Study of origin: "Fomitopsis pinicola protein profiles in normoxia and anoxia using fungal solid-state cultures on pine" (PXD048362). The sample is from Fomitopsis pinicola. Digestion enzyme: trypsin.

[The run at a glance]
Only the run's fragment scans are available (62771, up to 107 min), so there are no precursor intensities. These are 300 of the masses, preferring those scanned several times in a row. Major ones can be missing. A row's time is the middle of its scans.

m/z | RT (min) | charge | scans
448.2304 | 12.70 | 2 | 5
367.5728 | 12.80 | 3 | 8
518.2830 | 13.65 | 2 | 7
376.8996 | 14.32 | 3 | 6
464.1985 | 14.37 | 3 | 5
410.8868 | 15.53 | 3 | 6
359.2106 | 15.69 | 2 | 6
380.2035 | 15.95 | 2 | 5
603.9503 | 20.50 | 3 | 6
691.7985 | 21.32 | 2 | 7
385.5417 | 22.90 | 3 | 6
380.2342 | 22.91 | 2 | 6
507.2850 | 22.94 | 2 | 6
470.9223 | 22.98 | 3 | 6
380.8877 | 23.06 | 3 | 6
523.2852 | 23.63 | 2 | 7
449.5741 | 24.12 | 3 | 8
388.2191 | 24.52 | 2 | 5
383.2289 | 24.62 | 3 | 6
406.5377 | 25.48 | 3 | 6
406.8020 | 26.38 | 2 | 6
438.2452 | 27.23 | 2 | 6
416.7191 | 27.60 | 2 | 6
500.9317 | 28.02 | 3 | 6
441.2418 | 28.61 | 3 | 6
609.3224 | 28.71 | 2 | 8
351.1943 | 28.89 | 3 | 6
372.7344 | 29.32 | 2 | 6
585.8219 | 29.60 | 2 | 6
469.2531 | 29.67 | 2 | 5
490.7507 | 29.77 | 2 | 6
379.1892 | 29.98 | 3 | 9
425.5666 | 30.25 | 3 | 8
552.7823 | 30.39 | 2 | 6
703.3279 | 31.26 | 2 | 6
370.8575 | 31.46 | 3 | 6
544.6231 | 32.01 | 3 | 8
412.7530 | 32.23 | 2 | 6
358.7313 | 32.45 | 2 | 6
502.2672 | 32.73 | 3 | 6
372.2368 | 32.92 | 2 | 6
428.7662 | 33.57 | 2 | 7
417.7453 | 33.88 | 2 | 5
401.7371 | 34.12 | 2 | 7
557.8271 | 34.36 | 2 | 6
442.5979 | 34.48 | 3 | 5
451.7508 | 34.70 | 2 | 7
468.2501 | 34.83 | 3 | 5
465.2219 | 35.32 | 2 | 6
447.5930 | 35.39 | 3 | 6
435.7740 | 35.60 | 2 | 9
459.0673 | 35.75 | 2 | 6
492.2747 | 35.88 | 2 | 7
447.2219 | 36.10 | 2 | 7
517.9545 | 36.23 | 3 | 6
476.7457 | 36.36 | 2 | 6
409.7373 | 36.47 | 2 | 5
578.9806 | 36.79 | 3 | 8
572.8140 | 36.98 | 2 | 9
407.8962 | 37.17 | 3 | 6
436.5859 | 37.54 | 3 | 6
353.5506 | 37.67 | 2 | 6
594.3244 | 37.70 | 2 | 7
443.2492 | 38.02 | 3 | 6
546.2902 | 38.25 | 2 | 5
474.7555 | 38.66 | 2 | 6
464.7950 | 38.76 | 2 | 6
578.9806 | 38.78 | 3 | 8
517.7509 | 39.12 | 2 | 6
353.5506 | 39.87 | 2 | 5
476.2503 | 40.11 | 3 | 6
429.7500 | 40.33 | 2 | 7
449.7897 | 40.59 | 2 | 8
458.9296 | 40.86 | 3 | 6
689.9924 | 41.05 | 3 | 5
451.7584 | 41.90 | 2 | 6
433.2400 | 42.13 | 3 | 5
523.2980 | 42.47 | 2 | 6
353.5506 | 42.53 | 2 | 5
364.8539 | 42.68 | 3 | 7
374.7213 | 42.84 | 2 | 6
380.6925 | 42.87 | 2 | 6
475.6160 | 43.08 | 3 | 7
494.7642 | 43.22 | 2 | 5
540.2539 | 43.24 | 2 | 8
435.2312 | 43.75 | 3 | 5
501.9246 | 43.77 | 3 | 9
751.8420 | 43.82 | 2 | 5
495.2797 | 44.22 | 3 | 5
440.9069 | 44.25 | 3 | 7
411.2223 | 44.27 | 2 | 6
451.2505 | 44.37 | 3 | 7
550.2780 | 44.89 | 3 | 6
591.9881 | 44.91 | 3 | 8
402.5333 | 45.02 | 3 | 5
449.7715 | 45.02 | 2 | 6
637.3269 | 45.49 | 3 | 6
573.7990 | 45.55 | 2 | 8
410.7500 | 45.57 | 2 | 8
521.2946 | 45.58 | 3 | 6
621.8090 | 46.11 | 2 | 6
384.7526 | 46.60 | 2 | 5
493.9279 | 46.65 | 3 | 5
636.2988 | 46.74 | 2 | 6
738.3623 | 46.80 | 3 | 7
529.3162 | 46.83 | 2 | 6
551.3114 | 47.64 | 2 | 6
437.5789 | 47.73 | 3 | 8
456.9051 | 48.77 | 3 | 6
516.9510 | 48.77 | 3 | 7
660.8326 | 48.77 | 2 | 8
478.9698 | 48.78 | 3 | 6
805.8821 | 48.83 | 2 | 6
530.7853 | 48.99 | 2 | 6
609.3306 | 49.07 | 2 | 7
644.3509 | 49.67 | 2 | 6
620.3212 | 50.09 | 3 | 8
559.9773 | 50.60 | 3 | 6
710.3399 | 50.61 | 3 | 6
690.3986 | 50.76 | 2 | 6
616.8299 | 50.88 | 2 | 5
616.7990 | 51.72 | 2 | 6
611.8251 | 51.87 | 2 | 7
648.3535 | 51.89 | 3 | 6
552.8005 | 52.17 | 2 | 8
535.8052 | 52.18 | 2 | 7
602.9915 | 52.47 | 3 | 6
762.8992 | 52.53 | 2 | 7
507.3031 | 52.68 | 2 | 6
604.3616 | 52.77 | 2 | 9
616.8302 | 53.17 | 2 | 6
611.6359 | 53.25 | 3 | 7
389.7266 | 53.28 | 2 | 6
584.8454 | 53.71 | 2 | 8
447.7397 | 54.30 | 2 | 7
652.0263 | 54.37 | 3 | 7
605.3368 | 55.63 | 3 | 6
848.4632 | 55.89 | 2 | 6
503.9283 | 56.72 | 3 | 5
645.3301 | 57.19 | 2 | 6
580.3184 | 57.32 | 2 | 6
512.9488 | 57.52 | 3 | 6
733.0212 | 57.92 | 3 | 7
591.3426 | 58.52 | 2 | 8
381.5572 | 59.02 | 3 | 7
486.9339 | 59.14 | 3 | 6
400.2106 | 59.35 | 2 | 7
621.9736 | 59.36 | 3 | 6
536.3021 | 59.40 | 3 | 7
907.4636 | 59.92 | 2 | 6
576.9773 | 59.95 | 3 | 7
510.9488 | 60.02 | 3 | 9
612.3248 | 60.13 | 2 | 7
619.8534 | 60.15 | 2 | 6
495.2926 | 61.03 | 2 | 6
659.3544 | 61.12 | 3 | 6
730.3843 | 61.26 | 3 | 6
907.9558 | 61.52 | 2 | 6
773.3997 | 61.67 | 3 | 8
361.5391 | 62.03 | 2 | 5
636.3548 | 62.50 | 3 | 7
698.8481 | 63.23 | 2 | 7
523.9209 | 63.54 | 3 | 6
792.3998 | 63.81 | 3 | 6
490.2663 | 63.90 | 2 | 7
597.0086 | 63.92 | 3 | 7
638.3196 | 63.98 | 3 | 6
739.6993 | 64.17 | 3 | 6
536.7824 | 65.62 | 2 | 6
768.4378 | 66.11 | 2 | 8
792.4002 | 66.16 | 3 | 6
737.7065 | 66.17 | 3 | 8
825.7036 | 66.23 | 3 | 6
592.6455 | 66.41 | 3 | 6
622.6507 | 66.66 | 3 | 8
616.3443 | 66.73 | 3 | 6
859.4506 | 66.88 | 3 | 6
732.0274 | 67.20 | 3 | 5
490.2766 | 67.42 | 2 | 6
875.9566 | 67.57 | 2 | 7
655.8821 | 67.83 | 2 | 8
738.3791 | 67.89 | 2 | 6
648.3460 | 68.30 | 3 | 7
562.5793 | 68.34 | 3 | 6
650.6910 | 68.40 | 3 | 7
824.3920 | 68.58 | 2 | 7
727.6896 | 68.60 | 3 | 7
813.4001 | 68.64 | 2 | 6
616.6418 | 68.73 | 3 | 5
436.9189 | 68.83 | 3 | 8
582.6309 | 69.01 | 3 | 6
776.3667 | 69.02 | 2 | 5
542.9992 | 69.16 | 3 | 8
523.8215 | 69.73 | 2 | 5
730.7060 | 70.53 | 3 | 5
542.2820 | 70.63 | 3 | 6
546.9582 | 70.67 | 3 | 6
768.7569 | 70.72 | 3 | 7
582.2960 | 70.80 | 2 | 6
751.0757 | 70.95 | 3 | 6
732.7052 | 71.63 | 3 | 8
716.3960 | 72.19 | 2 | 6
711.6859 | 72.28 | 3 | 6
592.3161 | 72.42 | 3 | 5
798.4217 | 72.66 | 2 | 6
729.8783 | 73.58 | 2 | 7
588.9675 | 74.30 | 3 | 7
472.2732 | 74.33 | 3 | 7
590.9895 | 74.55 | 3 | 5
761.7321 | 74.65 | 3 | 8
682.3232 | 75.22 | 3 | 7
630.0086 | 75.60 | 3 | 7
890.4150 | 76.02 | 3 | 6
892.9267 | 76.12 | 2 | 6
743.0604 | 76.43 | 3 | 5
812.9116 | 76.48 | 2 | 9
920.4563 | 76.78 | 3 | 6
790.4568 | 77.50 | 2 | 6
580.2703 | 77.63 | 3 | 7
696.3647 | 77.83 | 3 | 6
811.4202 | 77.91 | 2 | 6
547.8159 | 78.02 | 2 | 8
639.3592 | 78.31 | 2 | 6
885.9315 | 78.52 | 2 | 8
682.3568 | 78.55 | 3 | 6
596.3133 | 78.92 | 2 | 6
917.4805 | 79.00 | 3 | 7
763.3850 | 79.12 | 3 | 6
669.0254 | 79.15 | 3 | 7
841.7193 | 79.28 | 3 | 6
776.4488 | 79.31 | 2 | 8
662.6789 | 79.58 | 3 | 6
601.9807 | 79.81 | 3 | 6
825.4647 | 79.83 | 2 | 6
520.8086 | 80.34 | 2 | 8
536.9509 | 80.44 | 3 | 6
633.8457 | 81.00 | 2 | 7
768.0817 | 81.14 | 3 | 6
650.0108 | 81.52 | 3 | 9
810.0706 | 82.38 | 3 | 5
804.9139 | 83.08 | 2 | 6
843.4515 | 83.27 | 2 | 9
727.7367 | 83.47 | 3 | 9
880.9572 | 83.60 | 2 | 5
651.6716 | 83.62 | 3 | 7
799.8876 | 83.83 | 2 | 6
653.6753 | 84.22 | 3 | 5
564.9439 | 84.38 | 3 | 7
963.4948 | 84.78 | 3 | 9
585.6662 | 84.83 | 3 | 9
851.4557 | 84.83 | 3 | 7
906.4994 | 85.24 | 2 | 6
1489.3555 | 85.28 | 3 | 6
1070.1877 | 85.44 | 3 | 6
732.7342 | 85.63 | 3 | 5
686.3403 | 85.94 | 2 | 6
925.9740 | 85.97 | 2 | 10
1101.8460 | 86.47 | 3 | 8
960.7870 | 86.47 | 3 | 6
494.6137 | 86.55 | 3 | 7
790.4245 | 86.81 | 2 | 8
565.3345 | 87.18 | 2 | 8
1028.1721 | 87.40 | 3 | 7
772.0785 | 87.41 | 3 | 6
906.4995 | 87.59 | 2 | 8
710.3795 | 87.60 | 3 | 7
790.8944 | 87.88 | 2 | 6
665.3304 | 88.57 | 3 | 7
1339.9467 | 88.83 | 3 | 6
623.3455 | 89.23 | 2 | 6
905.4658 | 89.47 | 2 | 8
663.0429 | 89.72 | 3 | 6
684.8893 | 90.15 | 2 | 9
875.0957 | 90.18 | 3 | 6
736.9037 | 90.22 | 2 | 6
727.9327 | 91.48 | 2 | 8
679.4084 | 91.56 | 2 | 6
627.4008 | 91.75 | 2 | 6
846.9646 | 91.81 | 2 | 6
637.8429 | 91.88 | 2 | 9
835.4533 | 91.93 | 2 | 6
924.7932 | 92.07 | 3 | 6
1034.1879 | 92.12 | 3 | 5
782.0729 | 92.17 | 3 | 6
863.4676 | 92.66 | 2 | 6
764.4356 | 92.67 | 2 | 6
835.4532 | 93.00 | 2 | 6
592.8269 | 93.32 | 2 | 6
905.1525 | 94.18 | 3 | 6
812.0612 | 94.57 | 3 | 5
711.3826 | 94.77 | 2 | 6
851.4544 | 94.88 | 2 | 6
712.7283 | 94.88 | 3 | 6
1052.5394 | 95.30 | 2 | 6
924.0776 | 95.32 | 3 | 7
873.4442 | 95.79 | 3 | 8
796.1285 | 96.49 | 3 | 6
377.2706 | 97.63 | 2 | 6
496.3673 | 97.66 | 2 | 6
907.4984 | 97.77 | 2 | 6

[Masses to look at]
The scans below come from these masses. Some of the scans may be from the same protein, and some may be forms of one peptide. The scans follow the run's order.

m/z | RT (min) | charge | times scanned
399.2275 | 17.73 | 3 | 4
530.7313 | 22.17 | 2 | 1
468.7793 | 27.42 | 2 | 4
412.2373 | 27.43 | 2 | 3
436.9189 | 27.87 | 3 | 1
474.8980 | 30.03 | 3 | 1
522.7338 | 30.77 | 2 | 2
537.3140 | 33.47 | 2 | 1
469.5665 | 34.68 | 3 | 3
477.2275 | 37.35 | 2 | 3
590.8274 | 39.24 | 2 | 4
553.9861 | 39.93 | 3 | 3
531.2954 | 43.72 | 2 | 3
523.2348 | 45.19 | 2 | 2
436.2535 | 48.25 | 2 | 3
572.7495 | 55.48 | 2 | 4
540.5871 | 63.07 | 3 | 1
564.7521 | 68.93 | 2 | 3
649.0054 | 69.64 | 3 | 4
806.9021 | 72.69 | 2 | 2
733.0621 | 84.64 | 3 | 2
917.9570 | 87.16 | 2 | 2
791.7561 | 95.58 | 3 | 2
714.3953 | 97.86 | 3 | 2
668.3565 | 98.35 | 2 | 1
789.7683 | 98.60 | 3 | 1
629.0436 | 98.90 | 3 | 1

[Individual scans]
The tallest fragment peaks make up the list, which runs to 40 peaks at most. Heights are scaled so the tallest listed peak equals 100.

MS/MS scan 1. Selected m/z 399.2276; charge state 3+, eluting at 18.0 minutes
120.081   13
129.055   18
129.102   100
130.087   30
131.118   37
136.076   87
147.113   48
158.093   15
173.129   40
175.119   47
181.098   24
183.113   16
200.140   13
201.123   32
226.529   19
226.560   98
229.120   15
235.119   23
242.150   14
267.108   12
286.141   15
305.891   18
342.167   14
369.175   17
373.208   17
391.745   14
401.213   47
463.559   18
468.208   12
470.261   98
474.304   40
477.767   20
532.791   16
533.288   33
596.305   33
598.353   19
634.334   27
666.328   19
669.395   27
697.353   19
Top hit: LQGDLAKPPEK, 0.99
From: Mitochondrial carrier (FOMPIDRAFT_1133094, S8DV41, Fomitopsis schrenkii)
Labelled peaks:
147.113,y1
373.208,y3
470.261,y4
598.353,y5
669.395,y6
391.745,y7(2+)
477.767,y9(2+)
242.150,b2
129.102,y1-H2O
130.087,y1-NH3
532.791,y10-H2O(2+)
533.288,y10-NH3(2+)
286.141,int GDL

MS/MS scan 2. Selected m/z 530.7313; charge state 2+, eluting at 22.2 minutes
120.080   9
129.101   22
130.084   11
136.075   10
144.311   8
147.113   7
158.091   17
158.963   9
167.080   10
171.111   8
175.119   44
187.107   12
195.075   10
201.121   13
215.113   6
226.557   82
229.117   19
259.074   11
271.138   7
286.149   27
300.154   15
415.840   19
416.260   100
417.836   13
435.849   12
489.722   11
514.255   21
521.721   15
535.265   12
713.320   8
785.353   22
Top hit: QM(+15.99)SYSLC(+57.02)R, 0.90
From: Mitochondrial carrier (FOMPIDRAFT_1133094, S8DV41, Fomitopsis schrenkii)
Labelled peaks:
175.119,y1
535.265,y4
785.353,y6
158.091,y1-NH3
259.074,b2-NH3
521.721,p-H2O(2+)
136.075,imm(Y)

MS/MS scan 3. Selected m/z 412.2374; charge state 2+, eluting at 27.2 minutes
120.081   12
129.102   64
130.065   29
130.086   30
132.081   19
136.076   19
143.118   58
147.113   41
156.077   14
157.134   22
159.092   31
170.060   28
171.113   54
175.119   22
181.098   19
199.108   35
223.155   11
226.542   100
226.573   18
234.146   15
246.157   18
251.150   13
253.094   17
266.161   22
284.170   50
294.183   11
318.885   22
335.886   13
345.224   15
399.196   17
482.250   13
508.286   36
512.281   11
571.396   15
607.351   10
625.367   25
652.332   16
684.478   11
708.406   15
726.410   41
Top hit: PTLIDHK, 0.99
From: glutathione transferase (DAEQUDRAFT_767767, A0A165N8Z9, Daedalea quercina)
Labelled peaks:
147.113,y1
284.170,y2
399.196,y3
512.281,y4
625.367,y5
726.410,y6
199.108,b2
129.102,y1-H2O
130.086,y1-NH3
266.161,y2-H2O
607.351,y5-H2O
708.406,y6-H2O
181.098,b2-H2O
294.183,b3-H2O
171.113,a2

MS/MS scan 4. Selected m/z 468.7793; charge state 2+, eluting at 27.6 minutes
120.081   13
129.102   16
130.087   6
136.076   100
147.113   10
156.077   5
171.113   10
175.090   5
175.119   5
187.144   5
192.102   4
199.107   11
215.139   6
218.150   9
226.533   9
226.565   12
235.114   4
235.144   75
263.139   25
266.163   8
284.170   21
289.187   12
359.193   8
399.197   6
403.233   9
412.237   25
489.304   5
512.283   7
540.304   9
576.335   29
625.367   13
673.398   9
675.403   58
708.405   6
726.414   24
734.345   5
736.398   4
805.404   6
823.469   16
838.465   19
Against scan 3, the neutral mass is about 113.08 Da heavier. The peaks in common include scan 3's y1, y2, y3, y4, y5 and y6.
Top hit: IPTLIDHK, 0.99
From: glutathione transferase (DAEQUDRAFT_767767, A0A165N8Z9, Daedalea quercina)
Labelled peaks:
147.113,y1
284.170,y2
399.197,y3
512.283,y4
625.367,y5
726.414,y6
823.469,y7
412.237,y7(2+)
129.102,y1-H2O
130.087,y1-NH3
266.163,y2-H2O
708.405,y6-H2O
403.233,y7-H2O(2+)
540.304,int PTLID
Likely co-fragmented peptide: VYVSSLAAK/2 at m/z 469.27, with y2 218.150, b2 263.139, y3 289.187, y5 489.304, y6 576.335, y7 675.403, y8 838.465

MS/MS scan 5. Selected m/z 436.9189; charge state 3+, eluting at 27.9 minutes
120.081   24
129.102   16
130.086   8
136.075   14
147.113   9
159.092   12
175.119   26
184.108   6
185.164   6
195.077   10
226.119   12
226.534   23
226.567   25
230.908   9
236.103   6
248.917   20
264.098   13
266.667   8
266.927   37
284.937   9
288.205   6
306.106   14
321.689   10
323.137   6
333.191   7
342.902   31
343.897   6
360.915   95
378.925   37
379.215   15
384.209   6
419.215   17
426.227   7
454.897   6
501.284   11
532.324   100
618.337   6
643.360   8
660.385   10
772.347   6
Top hit: no confident match

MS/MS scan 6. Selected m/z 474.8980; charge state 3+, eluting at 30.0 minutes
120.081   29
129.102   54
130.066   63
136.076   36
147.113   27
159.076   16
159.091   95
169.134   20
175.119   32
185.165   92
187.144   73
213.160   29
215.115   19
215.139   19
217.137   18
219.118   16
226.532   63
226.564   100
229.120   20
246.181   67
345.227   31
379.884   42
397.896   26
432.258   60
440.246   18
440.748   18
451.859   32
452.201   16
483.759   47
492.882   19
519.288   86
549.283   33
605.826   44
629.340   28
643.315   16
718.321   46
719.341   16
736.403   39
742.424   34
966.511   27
Top hit: M(+15.99)VREEGWSSLGR, 0.90
From: Mitochondrial carrier (FOMPIDRAFT_1133094, S8DV41, Fomitopsis schrenkii)
Labelled peaks:
175.119,y1
345.227,y3
432.258,y4
519.288,y5
718.321,b6
215.115,y2-NH3
219.118,a2
159.091,imm(W)

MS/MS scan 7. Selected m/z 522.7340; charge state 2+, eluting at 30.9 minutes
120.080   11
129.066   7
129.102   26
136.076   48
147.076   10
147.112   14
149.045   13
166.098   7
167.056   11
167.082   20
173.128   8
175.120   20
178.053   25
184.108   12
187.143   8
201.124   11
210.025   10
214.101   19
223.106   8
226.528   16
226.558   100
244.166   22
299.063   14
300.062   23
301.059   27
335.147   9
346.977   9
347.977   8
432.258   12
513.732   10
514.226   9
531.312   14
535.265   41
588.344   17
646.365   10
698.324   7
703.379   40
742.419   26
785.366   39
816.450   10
Against scan 2, this peptide measures about 15.99 Da lighter. Recurring here: that scan's y1, y4 and y6.
Top hit: QMSYSLC(+57.02)R, 0.99
From: Mitochondrial carrier (FOMPIDRAFT_1133094, S8DV41, Fomitopsis schrenkii)
Labelled peaks:
175.120,y1
335.147,y2
535.265,y4
698.324,y5
785.366,y6
513.732,p-H2O(2+)
514.226,p-NH3(2+)
136.076,imm(Y)

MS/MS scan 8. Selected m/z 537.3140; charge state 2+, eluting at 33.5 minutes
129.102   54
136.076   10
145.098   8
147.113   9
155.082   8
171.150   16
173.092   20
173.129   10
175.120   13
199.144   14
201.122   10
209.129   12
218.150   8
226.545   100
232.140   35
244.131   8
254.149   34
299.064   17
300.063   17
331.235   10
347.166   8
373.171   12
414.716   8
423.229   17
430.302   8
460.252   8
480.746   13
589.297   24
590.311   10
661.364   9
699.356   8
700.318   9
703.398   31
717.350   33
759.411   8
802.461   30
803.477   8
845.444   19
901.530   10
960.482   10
Top hit: ATVVADSVIAK, 0.99
From: Pentafunctional AROM polypeptide (DAEQUDRAFT_810139, A0A165RU50, Daedalea quercina)
Labelled peaks:
147.113,y1
218.150,y2
331.235,y3
430.302,y4
703.398,y7
802.461,y8
901.530,y9
173.092,b2
129.102,y1-H2O
201.122,y2-NH3
155.082,b2-H2O
254.149,b3-H2O
145.098,a2
373.171,int VADS

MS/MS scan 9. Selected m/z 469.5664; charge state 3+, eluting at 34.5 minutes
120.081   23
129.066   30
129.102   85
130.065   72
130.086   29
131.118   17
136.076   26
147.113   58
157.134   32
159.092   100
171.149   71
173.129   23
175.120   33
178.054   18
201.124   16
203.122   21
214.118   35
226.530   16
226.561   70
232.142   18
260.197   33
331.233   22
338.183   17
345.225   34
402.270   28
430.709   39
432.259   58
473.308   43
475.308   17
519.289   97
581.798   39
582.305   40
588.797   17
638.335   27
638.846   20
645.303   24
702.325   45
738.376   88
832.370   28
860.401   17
Relative to scan 6, this peptide measures about 15.99 Da lighter. Recurring here: that scan's y1, y3, y4 and y5. Moved by the same mass: that scan's b6 to 702.325.
Top hit: MVREEGWSSLGR, 0.99
From: Mitochondrial carrier (FOMPIDRAFT_1133094, S8DV41, Fomitopsis schrenkii)
Labelled peaks:
175.120,y1
232.142,y2
345.225,y3
432.259,y4
519.289,y5
588.797,y10(2+)
638.335,y11(2+)
645.303,b5
702.325,b6
203.122,a2
159.092,imm(W)

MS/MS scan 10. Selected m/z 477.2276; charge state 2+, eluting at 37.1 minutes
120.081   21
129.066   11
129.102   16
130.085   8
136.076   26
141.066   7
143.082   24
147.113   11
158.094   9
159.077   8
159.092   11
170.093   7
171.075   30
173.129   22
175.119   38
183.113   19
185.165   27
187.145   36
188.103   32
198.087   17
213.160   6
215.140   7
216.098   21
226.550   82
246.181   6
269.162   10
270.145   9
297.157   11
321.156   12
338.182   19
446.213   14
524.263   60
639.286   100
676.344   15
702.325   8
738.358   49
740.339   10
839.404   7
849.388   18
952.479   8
Top hit: NTVDWYR, 0.99
From: Mitochondrial carrier (FOMPIDRAFT_1133094, S8DV41, Fomitopsis schrenkii)
Labelled peaks:
175.119,y1
338.182,y2
524.263,y3
639.286,y4
738.358,y5
839.404,y6
216.098,b2
158.094,y1-NH3
321.156,y2-NH3
198.087,b2-H2O
297.157,b3-H2O
188.103,a2
136.076,imm(Y)
159.092,imm(W)

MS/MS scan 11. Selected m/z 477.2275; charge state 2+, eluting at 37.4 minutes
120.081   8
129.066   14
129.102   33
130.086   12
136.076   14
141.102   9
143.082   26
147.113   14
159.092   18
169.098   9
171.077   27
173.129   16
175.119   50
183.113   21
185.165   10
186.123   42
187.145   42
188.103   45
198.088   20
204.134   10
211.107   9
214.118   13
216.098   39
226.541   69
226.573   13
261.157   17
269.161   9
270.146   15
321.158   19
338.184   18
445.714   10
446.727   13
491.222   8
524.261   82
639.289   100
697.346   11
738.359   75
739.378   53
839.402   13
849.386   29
The same precursor as scan 10 and at about the same time. Shared peaks include that scan's b2, y1, y2, y3, y4, y5 and y6.
Top hit: NTVDWYR, 0.99
From: Mitochondrial carrier (FOMPIDRAFT_1133094, S8DV41, Fomitopsis schrenkii)
Labelled peaks:
175.119,y1
338.184,y2
524.261,y3
639.289,y4
738.359,y5
839.402,y6
216.098,b2
321.158,y2-NH3
198.088,b2-H2O
188.103,a2
136.076,imm(Y)
159.092,imm(W)

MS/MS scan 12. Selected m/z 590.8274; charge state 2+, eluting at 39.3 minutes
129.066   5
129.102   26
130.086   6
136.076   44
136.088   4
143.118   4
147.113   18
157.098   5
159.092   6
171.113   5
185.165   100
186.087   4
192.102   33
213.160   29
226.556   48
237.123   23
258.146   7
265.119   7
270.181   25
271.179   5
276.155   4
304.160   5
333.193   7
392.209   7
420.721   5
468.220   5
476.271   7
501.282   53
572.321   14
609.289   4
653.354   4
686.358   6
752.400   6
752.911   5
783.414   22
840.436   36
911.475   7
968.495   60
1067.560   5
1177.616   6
Top hit: IVGAGPNAPAWK, 0.99
From: Mitochondrial carrier (FOMPIDRAFT_1133094, S8DV41, Fomitopsis schrenkii)
Labelled peaks:
147.113,y1
333.193,y2
501.282,y4
572.321,y5
686.358,y6
783.414,y7
392.209,y7(2+)
840.436,y8
420.721,y8(2+)
911.475,y9
968.495,y10
1067.560,y11
213.160,b2
270.181,b3
129.102,y1-H2O
130.086,y1-NH3
185.165,a2
129.066,int GA
157.098,int VG
186.087,int NA
159.092,imm(W)

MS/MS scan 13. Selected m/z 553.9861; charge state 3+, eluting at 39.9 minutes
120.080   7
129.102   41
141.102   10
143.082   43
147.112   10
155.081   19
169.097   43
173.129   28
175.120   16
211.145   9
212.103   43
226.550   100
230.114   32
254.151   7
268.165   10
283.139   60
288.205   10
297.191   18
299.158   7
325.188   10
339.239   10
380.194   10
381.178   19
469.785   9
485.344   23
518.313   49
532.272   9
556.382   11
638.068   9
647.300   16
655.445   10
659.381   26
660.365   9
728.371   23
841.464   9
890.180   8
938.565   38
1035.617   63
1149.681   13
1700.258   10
Top hit: AASLPANPPADVAPLKK, 0.99
From: Mitochondrial carrier (FOMPIDRAFT_1133094, S8DV41, Fomitopsis schrenkii)
Labelled peaks:
147.112,y1
485.344,y4
556.382,y5
655.445,y6
938.565,y9
469.785,y9(2+)
1035.617,y10
518.313,y10(2+)
659.381,y13(2+)
143.082,b2
230.114,b3
129.102,y1-H2O
212.103,b3-H2O
325.188,b4-H2O
141.102,int PA-CO
169.097,int PA
211.145,int LP
268.165,int VAP
283.139,int PAN
339.239,int PLK
380.194,int PANP
381.178,int PPAD

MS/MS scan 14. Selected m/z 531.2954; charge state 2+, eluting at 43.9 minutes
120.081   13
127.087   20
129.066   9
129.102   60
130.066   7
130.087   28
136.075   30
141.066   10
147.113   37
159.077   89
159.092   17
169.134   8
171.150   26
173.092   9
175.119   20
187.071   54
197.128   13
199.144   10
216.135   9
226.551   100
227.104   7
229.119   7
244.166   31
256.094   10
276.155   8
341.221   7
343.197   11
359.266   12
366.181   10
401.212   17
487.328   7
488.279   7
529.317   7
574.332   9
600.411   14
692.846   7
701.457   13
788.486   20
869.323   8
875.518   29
Top hit: DASSTLQVIK, 0.99
From: Mitochondrial carrier (FOMPIDRAFT_1133094, S8DV41, Fomitopsis schrenkii)
Labelled peaks:
147.113,y1
359.266,y3
487.328,y4
600.411,y5
701.457,y6
788.486,y7
875.518,y8
187.071,b2
129.102,y1-H2O
130.087,y1-NH3
256.094,b3-H2O
159.077,a2
341.221,int LQV
343.197,int TLQ

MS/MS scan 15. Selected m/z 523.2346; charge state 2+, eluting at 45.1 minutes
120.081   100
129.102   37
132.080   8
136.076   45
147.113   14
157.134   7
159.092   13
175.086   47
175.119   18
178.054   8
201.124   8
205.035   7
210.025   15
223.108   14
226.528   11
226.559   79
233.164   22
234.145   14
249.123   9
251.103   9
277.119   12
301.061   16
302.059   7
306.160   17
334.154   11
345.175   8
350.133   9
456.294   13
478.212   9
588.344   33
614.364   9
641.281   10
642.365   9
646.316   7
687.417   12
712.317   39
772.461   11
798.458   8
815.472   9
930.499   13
Top hit: FWAYDESK, 0.99
From: Mitochondrial carrier (FOMPIDRAFT_1133094, S8DV41, Fomitopsis schrenkii)
Labelled peaks:
147.113,y1
234.145,y2
478.212,y4
641.281,y5
712.317,y6
334.154,b2
129.102,y1-H2O
345.175,y3-H2O
306.160,a2
350.133,int AYD
120.081,imm(F)
136.076,imm(Y)
159.092,imm(W)
Likely co-fragmented peptide: IFESYDQVGIKDR/3 at m/z 523.94, with y1 175.119, y5 588.344, y6 687.417, y7 815.472, y8 930.499

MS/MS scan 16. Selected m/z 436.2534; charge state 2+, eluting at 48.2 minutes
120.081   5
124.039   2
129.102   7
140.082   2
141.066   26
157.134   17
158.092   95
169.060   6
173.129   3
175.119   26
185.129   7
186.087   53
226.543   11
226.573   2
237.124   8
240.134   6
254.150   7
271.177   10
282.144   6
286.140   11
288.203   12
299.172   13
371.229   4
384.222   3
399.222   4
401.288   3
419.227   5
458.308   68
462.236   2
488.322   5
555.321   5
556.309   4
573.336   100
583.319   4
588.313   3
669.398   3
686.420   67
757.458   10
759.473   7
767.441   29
Top hit: NAIDGLIR, 0.99
From: Mitochondrial carrier (FOMPIDRAFT_1133094, S8DV41, Fomitopsis schrenkii)
Labelled peaks:
175.119,y1
288.203,y2
401.288,y3
458.308,y4
573.336,y5
686.420,y6
757.458,y7
186.087,b2
299.172,b3
555.321,y5-H2O
556.309,y5-NH3
669.398,y6-NH3
169.060,b2-NH3
282.144,b3-NH3
158.092,a2
271.177,a3
157.134,int AI-CO
185.129,int AI
286.140,int IDG
399.222,int IDGL

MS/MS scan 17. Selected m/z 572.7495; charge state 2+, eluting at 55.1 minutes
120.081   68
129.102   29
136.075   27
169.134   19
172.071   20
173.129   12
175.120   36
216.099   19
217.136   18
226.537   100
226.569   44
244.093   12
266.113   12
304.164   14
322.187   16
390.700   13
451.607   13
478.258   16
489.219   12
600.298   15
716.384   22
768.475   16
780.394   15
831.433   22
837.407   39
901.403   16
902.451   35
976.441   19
Top hit: NEGPM(+15.99)FMFR, 0.98
From: Mitochondrial carrier (FOMPIDRAFT_1133094, S8DV41, Fomitopsis schrenkii)
Labelled peaks:
175.120,y1
322.187,y2
600.298,y4
901.403,y7
244.093,b2
837.407,y7-CH4SO
216.099,a2
120.081,imm(F)

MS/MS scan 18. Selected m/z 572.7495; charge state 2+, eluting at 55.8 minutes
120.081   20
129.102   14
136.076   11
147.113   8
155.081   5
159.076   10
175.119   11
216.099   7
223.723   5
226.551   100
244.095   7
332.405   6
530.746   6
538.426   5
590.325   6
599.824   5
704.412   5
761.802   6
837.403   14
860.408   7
Top hit: NEGPM(+15.99)FMFR, 0.50; else NEGPMFM(+15.99)FR, 0.40
From: Mitochondrial carrier (FOMPIDRAFT_1133094, S8DV41, Fomitopsis schrenkii)
Labelled peaks (first sequence):
175.119,y1
244.095,b2
837.403,y7-CH4SO
216.099,a2
120.081,imm(F)

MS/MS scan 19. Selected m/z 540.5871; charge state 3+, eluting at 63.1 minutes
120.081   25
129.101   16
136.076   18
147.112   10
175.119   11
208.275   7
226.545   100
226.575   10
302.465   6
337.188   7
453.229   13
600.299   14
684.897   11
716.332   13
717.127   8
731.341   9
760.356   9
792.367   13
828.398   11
Top hit: TSFRNEGPMFMFR, 0.99
From: Mitochondrial carrier (FOMPIDRAFT_1133094, S8DV41, Fomitopsis schrenkii)
Labelled peaks:
175.119,y1
453.229,y3
600.299,y4
731.341,y5
828.398,y6
716.332,y11(2+)
792.367,b7
120.081,imm(F)

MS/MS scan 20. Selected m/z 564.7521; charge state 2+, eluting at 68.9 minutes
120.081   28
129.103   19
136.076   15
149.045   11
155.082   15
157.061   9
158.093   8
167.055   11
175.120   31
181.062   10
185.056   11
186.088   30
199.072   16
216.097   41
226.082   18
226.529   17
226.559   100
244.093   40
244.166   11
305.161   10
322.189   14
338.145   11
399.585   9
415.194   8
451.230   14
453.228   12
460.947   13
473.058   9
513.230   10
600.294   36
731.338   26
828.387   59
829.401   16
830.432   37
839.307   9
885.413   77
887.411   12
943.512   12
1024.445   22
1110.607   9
Relative to scan 17, this peptide measures about 15.99 Da lighter. Recurring here: that scan's b2, y1, y2 and y4. Moved by the same mass: that scan's y7 to 885.413.
Top hit: NEGPMFMFR, 0.99
From: Mitochondrial carrier (FOMPIDRAFT_1133094, S8DV41, Fomitopsis schrenkii)
Labelled peaks:
175.120,y1
322.189,y2
453.228,y3
600.294,y4
731.338,y5
828.387,y6
885.413,y7
244.093,b2
158.093,y1-NH3
305.161,y2-NH3
226.082,b2-H2O
216.097,a2
155.082,int GP
120.081,imm(F)

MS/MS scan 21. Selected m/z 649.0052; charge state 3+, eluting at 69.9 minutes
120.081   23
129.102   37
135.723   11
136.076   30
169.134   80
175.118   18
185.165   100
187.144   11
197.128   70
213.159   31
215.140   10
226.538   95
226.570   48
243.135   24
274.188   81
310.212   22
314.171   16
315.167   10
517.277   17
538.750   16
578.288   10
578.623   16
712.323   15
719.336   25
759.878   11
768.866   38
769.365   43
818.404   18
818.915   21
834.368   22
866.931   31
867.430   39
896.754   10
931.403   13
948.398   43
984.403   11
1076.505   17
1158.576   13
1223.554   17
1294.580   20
Top hit: VLPVLEAFKNDSDQDVR, 0.99
From: ARM repeat-containing protein (FOMPIDRAFT_1021981, S8FSW9, Fomitopsis schrenkii)
Labelled peaks:
175.118,y1
274.188,y2
517.277,y4
719.336,y6
834.368,y7
948.398,y8
1076.505,y9
538.750,y9(2+)
1223.554,y10
1294.580,y11
712.323,y12(2+)
768.866,y13(2+)
818.404,y14(2+)
866.931,y15(2+)
578.288,y15(3+)
213.159,b2
310.212,b3
759.878,y13-H2O(2+)
185.165,a2
169.134,int PV-CO
197.128,int PV
215.140,int LE-CO
243.135,int LE
314.171,int LEA
120.081,imm(F)
578.623,y15(3+)+i
769.365,y13(2+)+i
867.430,y15(2+)+i

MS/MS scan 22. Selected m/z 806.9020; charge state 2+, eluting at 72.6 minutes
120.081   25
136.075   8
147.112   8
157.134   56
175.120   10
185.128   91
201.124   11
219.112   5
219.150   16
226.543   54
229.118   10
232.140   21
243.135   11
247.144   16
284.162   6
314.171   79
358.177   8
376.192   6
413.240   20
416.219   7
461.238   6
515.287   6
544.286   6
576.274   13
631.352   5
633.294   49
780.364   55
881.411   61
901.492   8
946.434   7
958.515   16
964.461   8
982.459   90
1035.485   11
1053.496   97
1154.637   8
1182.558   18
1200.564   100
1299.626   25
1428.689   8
Top hit: ALEVFATTFGGSAEGR, 0.99
From: ARM repeat-containing protein (FOMPIDRAFT_1021981, S8FSW9, Fomitopsis schrenkii)
Labelled peaks:
175.120,y1
232.140,y2
576.274,y6
633.294,y7
780.364,y8
881.411,y9
982.459,y10
1053.496,y11
1200.564,y12
1299.626,y13
185.128,b2
314.171,b3
413.240,b4
631.352,b6
1035.485,y11-H2O
1182.558,y12-H2O
157.134,a2
201.124,int EV-CO
219.112,int FA
219.150,int VF-CO
229.118,int EV
243.135,int LE
247.144,int VF
120.081,imm(F)

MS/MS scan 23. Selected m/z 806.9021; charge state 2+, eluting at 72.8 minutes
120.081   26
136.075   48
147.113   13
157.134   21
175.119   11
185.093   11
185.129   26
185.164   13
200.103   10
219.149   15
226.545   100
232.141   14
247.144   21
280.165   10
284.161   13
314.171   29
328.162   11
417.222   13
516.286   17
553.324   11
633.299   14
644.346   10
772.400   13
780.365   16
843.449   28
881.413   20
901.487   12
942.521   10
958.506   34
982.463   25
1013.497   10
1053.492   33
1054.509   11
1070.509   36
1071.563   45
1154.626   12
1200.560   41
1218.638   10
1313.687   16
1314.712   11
The same precursor as scan 22 and at about the same time. Shared peaks include scan 22's y1, y2, y7, y8, y9, y10, y11 and y12.
Top hit: ALEVFATTFGGSAEGR, 0.99
From: ARM repeat-containing protein (FOMPIDRAFT_1021981, S8FSW9, Fomitopsis schrenkii)
Labelled peaks:
175.119,y1
232.141,y2
633.299,y7
780.365,y8
881.413,y9
982.463,y10
1053.492,y11
1200.560,y12
185.129,b2
314.171,b3
157.134,a2
120.081,imm(F)
Likely co-fragmented peptide: IVEPYRVVEVEYVAQQVGQGR/3 at m/z 806.76, with y4 417.222, y5 516.286, y6 644.346, y8 843.449

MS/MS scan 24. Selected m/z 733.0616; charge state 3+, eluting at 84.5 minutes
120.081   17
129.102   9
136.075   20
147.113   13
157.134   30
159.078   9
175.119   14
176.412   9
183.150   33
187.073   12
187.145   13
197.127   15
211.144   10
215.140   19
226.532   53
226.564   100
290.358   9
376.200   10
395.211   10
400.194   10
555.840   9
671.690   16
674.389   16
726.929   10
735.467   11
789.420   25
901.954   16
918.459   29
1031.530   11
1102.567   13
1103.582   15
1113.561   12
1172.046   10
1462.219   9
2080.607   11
Top hit: unknown

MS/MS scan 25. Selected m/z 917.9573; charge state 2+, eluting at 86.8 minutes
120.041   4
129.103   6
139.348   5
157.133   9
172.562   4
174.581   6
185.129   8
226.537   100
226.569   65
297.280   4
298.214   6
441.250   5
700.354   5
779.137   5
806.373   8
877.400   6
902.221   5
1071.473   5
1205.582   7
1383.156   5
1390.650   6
Top hit: AILM(+15.99)NASQLASYDFFK, 0.90
From: Mitochondrial carrier (FOMPIDRAFT_1133094, S8DV41, Fomitopsis schrenkii)
Labelled peaks:
441.250,y3
806.373,y6
877.400,y7
1205.582,y10
1390.650,y12
185.129,b2
298.214,b3
129.103,y1-H2O
157.133,a2

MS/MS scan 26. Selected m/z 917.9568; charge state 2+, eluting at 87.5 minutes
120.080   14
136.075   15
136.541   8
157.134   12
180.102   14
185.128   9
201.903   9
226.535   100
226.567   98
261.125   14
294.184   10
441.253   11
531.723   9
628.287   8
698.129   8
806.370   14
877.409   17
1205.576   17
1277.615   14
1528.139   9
The same precursor as scan 25. The peaks in common include that scan's b2, y3, y6, y7 and y10.
Top hit: AILM(+15.99)NASQLASYDFFK, 0.90
From: Mitochondrial carrier (FOMPIDRAFT_1133094, S8DV41, Fomitopsis schrenkii)
Labelled peaks:
294.184,y2
441.253,y3
806.370,y6
877.409,y7
1205.576,y10
185.128,b2
157.134,a2
120.080,imm(F)
136.075,imm(Y)

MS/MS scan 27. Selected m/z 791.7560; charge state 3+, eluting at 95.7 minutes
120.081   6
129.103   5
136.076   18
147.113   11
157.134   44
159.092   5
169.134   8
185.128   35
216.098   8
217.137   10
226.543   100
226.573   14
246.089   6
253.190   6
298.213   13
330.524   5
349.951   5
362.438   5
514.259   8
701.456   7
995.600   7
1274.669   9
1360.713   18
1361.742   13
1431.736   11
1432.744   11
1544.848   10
Top hit: AILMNASQLASYDFFKAELLK, 0.90
From: Mitochondrial carrier (FOMPIDRAFT_1133094, S8DV41, Fomitopsis schrenkii)
Labelled peaks:
147.113,y1
701.456,y6
995.600,y8
1360.713,y11
1544.848,y13
185.128,b2
298.213,b3
129.103,y1-H2O
157.134,a2
216.098,int SQ
246.089,int MN
120.081,imm(F)
136.076,imm(Y)

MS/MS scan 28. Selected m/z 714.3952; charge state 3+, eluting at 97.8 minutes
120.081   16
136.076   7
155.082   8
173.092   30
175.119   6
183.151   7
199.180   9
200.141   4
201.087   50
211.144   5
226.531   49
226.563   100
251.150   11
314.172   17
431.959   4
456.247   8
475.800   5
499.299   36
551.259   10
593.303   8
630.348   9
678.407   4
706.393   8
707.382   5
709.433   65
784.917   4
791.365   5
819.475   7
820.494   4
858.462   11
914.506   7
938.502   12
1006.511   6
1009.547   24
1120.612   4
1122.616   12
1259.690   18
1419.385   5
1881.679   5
Top hit: AEILDNLLHLANDPIPNIR, 0.99
From: ARM repeat-containing protein (FOMPIDRAFT_1021981, S8FSW9, Fomitopsis schrenkii)
Labelled peaks:
175.119,y1
499.299,y4
709.433,y6
938.502,y8
1009.547,y9
1122.616,y10
1259.690,y11
630.348,y11(2+)
914.506,y16(2+)
201.087,b2
314.172,b3
173.092,a2
183.151,int PI-CO
211.144,int PI
251.150,int LH
456.247,int ILDN

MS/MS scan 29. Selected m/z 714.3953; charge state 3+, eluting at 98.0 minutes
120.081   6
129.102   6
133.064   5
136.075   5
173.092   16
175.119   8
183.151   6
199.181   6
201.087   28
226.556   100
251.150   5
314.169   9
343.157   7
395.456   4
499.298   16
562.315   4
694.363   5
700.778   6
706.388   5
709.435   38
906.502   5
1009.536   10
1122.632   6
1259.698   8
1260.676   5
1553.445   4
Same precursor as scan 28 and at about the same time. The peaks in common include scan 28's b2, b3, y1, y4, y6, y9, y10 and y11.
Top hit: AEILDNLLHLANDPIPNIR, 0.90
From: ARM repeat-containing protein (FOMPIDRAFT_1021981, S8FSW9, Fomitopsis schrenkii)
Labelled peaks:
175.119,y1
499.298,y4
709.435,y6
1009.536,y9
1122.632,y10
1259.698,y11
201.087,b2
314.169,b3
173.092,a2
251.150,int LH

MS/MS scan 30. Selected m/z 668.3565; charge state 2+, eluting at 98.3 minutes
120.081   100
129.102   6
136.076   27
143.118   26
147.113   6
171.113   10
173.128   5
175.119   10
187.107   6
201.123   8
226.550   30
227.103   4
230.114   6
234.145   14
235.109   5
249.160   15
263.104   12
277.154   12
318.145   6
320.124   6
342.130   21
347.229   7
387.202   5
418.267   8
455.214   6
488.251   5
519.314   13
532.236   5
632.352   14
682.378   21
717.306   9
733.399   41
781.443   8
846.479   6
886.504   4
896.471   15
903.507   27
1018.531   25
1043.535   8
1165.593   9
Top hit: GLFDGITGTWLR, 0.99
From: Mitochondrial carrier (FOMPIDRAFT_1133094, S8DV41, Fomitopsis schrenkii)
Labelled peaks:
175.119,y1
632.352,y5
733.399,y6
846.479,y7
903.507,y8
1018.531,y9
1165.593,y10
171.113,b2
143.118,a2
235.109,int FD-CO
263.104,int FD
320.124,int FDG
120.081,imm(F)

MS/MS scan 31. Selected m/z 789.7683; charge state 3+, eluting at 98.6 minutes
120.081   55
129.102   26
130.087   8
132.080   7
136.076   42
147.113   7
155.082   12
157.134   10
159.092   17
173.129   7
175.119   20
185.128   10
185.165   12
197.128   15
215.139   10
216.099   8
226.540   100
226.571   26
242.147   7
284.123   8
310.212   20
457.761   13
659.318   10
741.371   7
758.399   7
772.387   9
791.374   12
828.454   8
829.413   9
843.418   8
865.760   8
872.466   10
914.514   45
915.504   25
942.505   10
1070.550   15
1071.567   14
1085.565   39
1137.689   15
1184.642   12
Top hit: LALAGSMAGGIAGLVGNPGEILMVR, 0.90
From: Mitochondrial carrier (FOMPIDRAFT_1133094, S8DV41, Fomitopsis schrenkii)
Labelled peaks:
175.119,y1
914.514,y8
457.761,y8(2+)
1085.565,y10
1184.642,y11
185.128,b2
772.387,b9
829.413,b10
942.505,b11
1070.550,b13
157.134,a2
216.099,int AGS
242.147,int LAG
284.123,int PGE

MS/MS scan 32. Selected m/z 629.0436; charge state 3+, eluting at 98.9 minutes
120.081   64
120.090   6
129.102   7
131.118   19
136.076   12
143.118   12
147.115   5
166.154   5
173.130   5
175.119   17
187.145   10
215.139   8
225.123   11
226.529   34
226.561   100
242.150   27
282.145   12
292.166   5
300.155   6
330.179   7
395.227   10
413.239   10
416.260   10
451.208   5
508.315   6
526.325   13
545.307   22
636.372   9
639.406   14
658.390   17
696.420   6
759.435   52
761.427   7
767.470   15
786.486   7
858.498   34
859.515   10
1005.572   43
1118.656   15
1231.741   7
Top hit: LQPTTILIFVTLEQLR, 0.99
From: Mitochondrial carrier (FOMPIDRAFT_1133094, S8DV41, Fomitopsis schrenkii)
Labelled peaks:
175.119,y1
416.260,y3
545.307,y4
658.390,y5
759.435,y6
858.498,y7
1005.572,y8
1118.656,y9
1231.741,y10
242.150,b2
767.470,b7
225.123,b2-NH3
636.372,b6-H2O
187.145,int TI-CO
215.139,int TI
282.145,int PTT-H2O
300.155,int PTT
413.239,int PTTI
526.325,int PTTIL
639.406,int PTTILI
120.081,imm(F)

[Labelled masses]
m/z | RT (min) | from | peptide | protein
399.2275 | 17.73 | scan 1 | LQGDLAKPPEK | Mitochondrial carrier (S8DV41)
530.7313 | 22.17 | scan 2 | QM(+15.99)SYSLC(+57.02)R | Mitochondrial carrier (S8DV41)
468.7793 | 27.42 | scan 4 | IPTLIDHK | glutathione transferase (A0A165N8Z9)
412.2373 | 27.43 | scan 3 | PTLIDHK | glutathione transferase (A0A165N8Z9)
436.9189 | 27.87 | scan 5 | unlabelled | -
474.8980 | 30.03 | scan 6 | M(+15.99)VREEGWSSLGR | Mitochondrial carrier (S8DV41)
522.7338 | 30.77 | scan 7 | QMSYSLC(+57.02)R | Mitochondrial carrier (S8DV41)
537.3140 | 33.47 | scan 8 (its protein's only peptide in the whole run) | ATVVADSVIAK | Pentafunctional AROM polypeptide (A0A165RU50) (rests on one peptide)
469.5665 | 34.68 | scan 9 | MVREEGWSSLGR | Mitochondrial carrier (S8DV41)
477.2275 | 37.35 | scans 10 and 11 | NTVDWYR | Mitochondrial carrier (S8DV41)
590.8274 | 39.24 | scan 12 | IVGAGPNAPAWK | Mitochondrial carrier (S8DV41)
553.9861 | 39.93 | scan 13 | AASLPANPPADVAPLKK | Mitochondrial carrier (S8DV41)
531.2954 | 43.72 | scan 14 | DASSTLQVIK | Mitochondrial carrier (S8DV41)
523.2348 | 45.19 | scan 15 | FWAYDESK | Mitochondrial carrier (S8DV41)
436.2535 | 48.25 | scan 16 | NAIDGLIR | Mitochondrial carrier (S8DV41)
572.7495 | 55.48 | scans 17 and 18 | NEGPM(+15.99)FMFR | Mitochondrial carrier (S8DV41)
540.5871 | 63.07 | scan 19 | TSFRNEGPMFMFR | Mitochondrial carrier (S8DV41)
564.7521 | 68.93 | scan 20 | NEGPMFMFR | Mitochondrial carrier (S8DV41)
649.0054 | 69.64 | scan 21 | VLPVLEAFKNDSDQDVR | ARM repeat-containing protein (S8FSW9)
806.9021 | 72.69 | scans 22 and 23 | ALEVFATTFGGSAEGR | ARM repeat-containing protein (S8FSW9)
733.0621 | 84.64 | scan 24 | unlabelled | -
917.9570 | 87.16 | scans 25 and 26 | AILM(+15.99)NASQLASYDFFK | Mitochondrial carrier (S8DV41)
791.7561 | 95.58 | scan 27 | AILMNASQLASYDFFKAELLK | Mitochondrial carrier (S8DV41)
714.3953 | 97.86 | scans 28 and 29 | AEILDNLLHLANDPIPNIR | ARM repeat-containing protein (S8FSW9)
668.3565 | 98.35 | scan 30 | GLFDGITGTWLR | Mitochondrial carrier (S8DV41)
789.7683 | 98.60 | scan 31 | LALAGSMAGGIAGLVGNPGEILMVR | Mitochondrial carrier (S8DV41)
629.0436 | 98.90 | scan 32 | LQPTTILIFVTLEQLR | Mitochondrial carrier (S8DV41)

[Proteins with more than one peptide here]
- Scans 1, 2, 6, 7, 9, 10, 11, 12, 13, 14, 15, 16, 17, 18, 19, 20, 25, 26, 27, 30, 31 and 32: 16 peptides of Mitochondrial carrier (FOMPIDRAFT_1133094, S8DV41, Fomitopsis schrenkii). These scans cover residues 8-24, 77-104, 106-153, 159-178, 187-207, 250-272 and 281-303 of its 308 residues.
- Scans 3 and 4: 2 peptides of glutathione transferase (DAEQUDRAFT_767767, A0A165N8Z9, Daedalea quercina). These scans cover residues 58-65 of its 224 residues.
- Scans 21, 22, 23, 28 and 29: 3 peptides of ARM repeat-containing protein (FOMPIDRAFT_1021981, S8FSW9, Fomitopsis schrenkii). These scans cover residues 516-534, 540-555 and 562-578 of its 593 residues.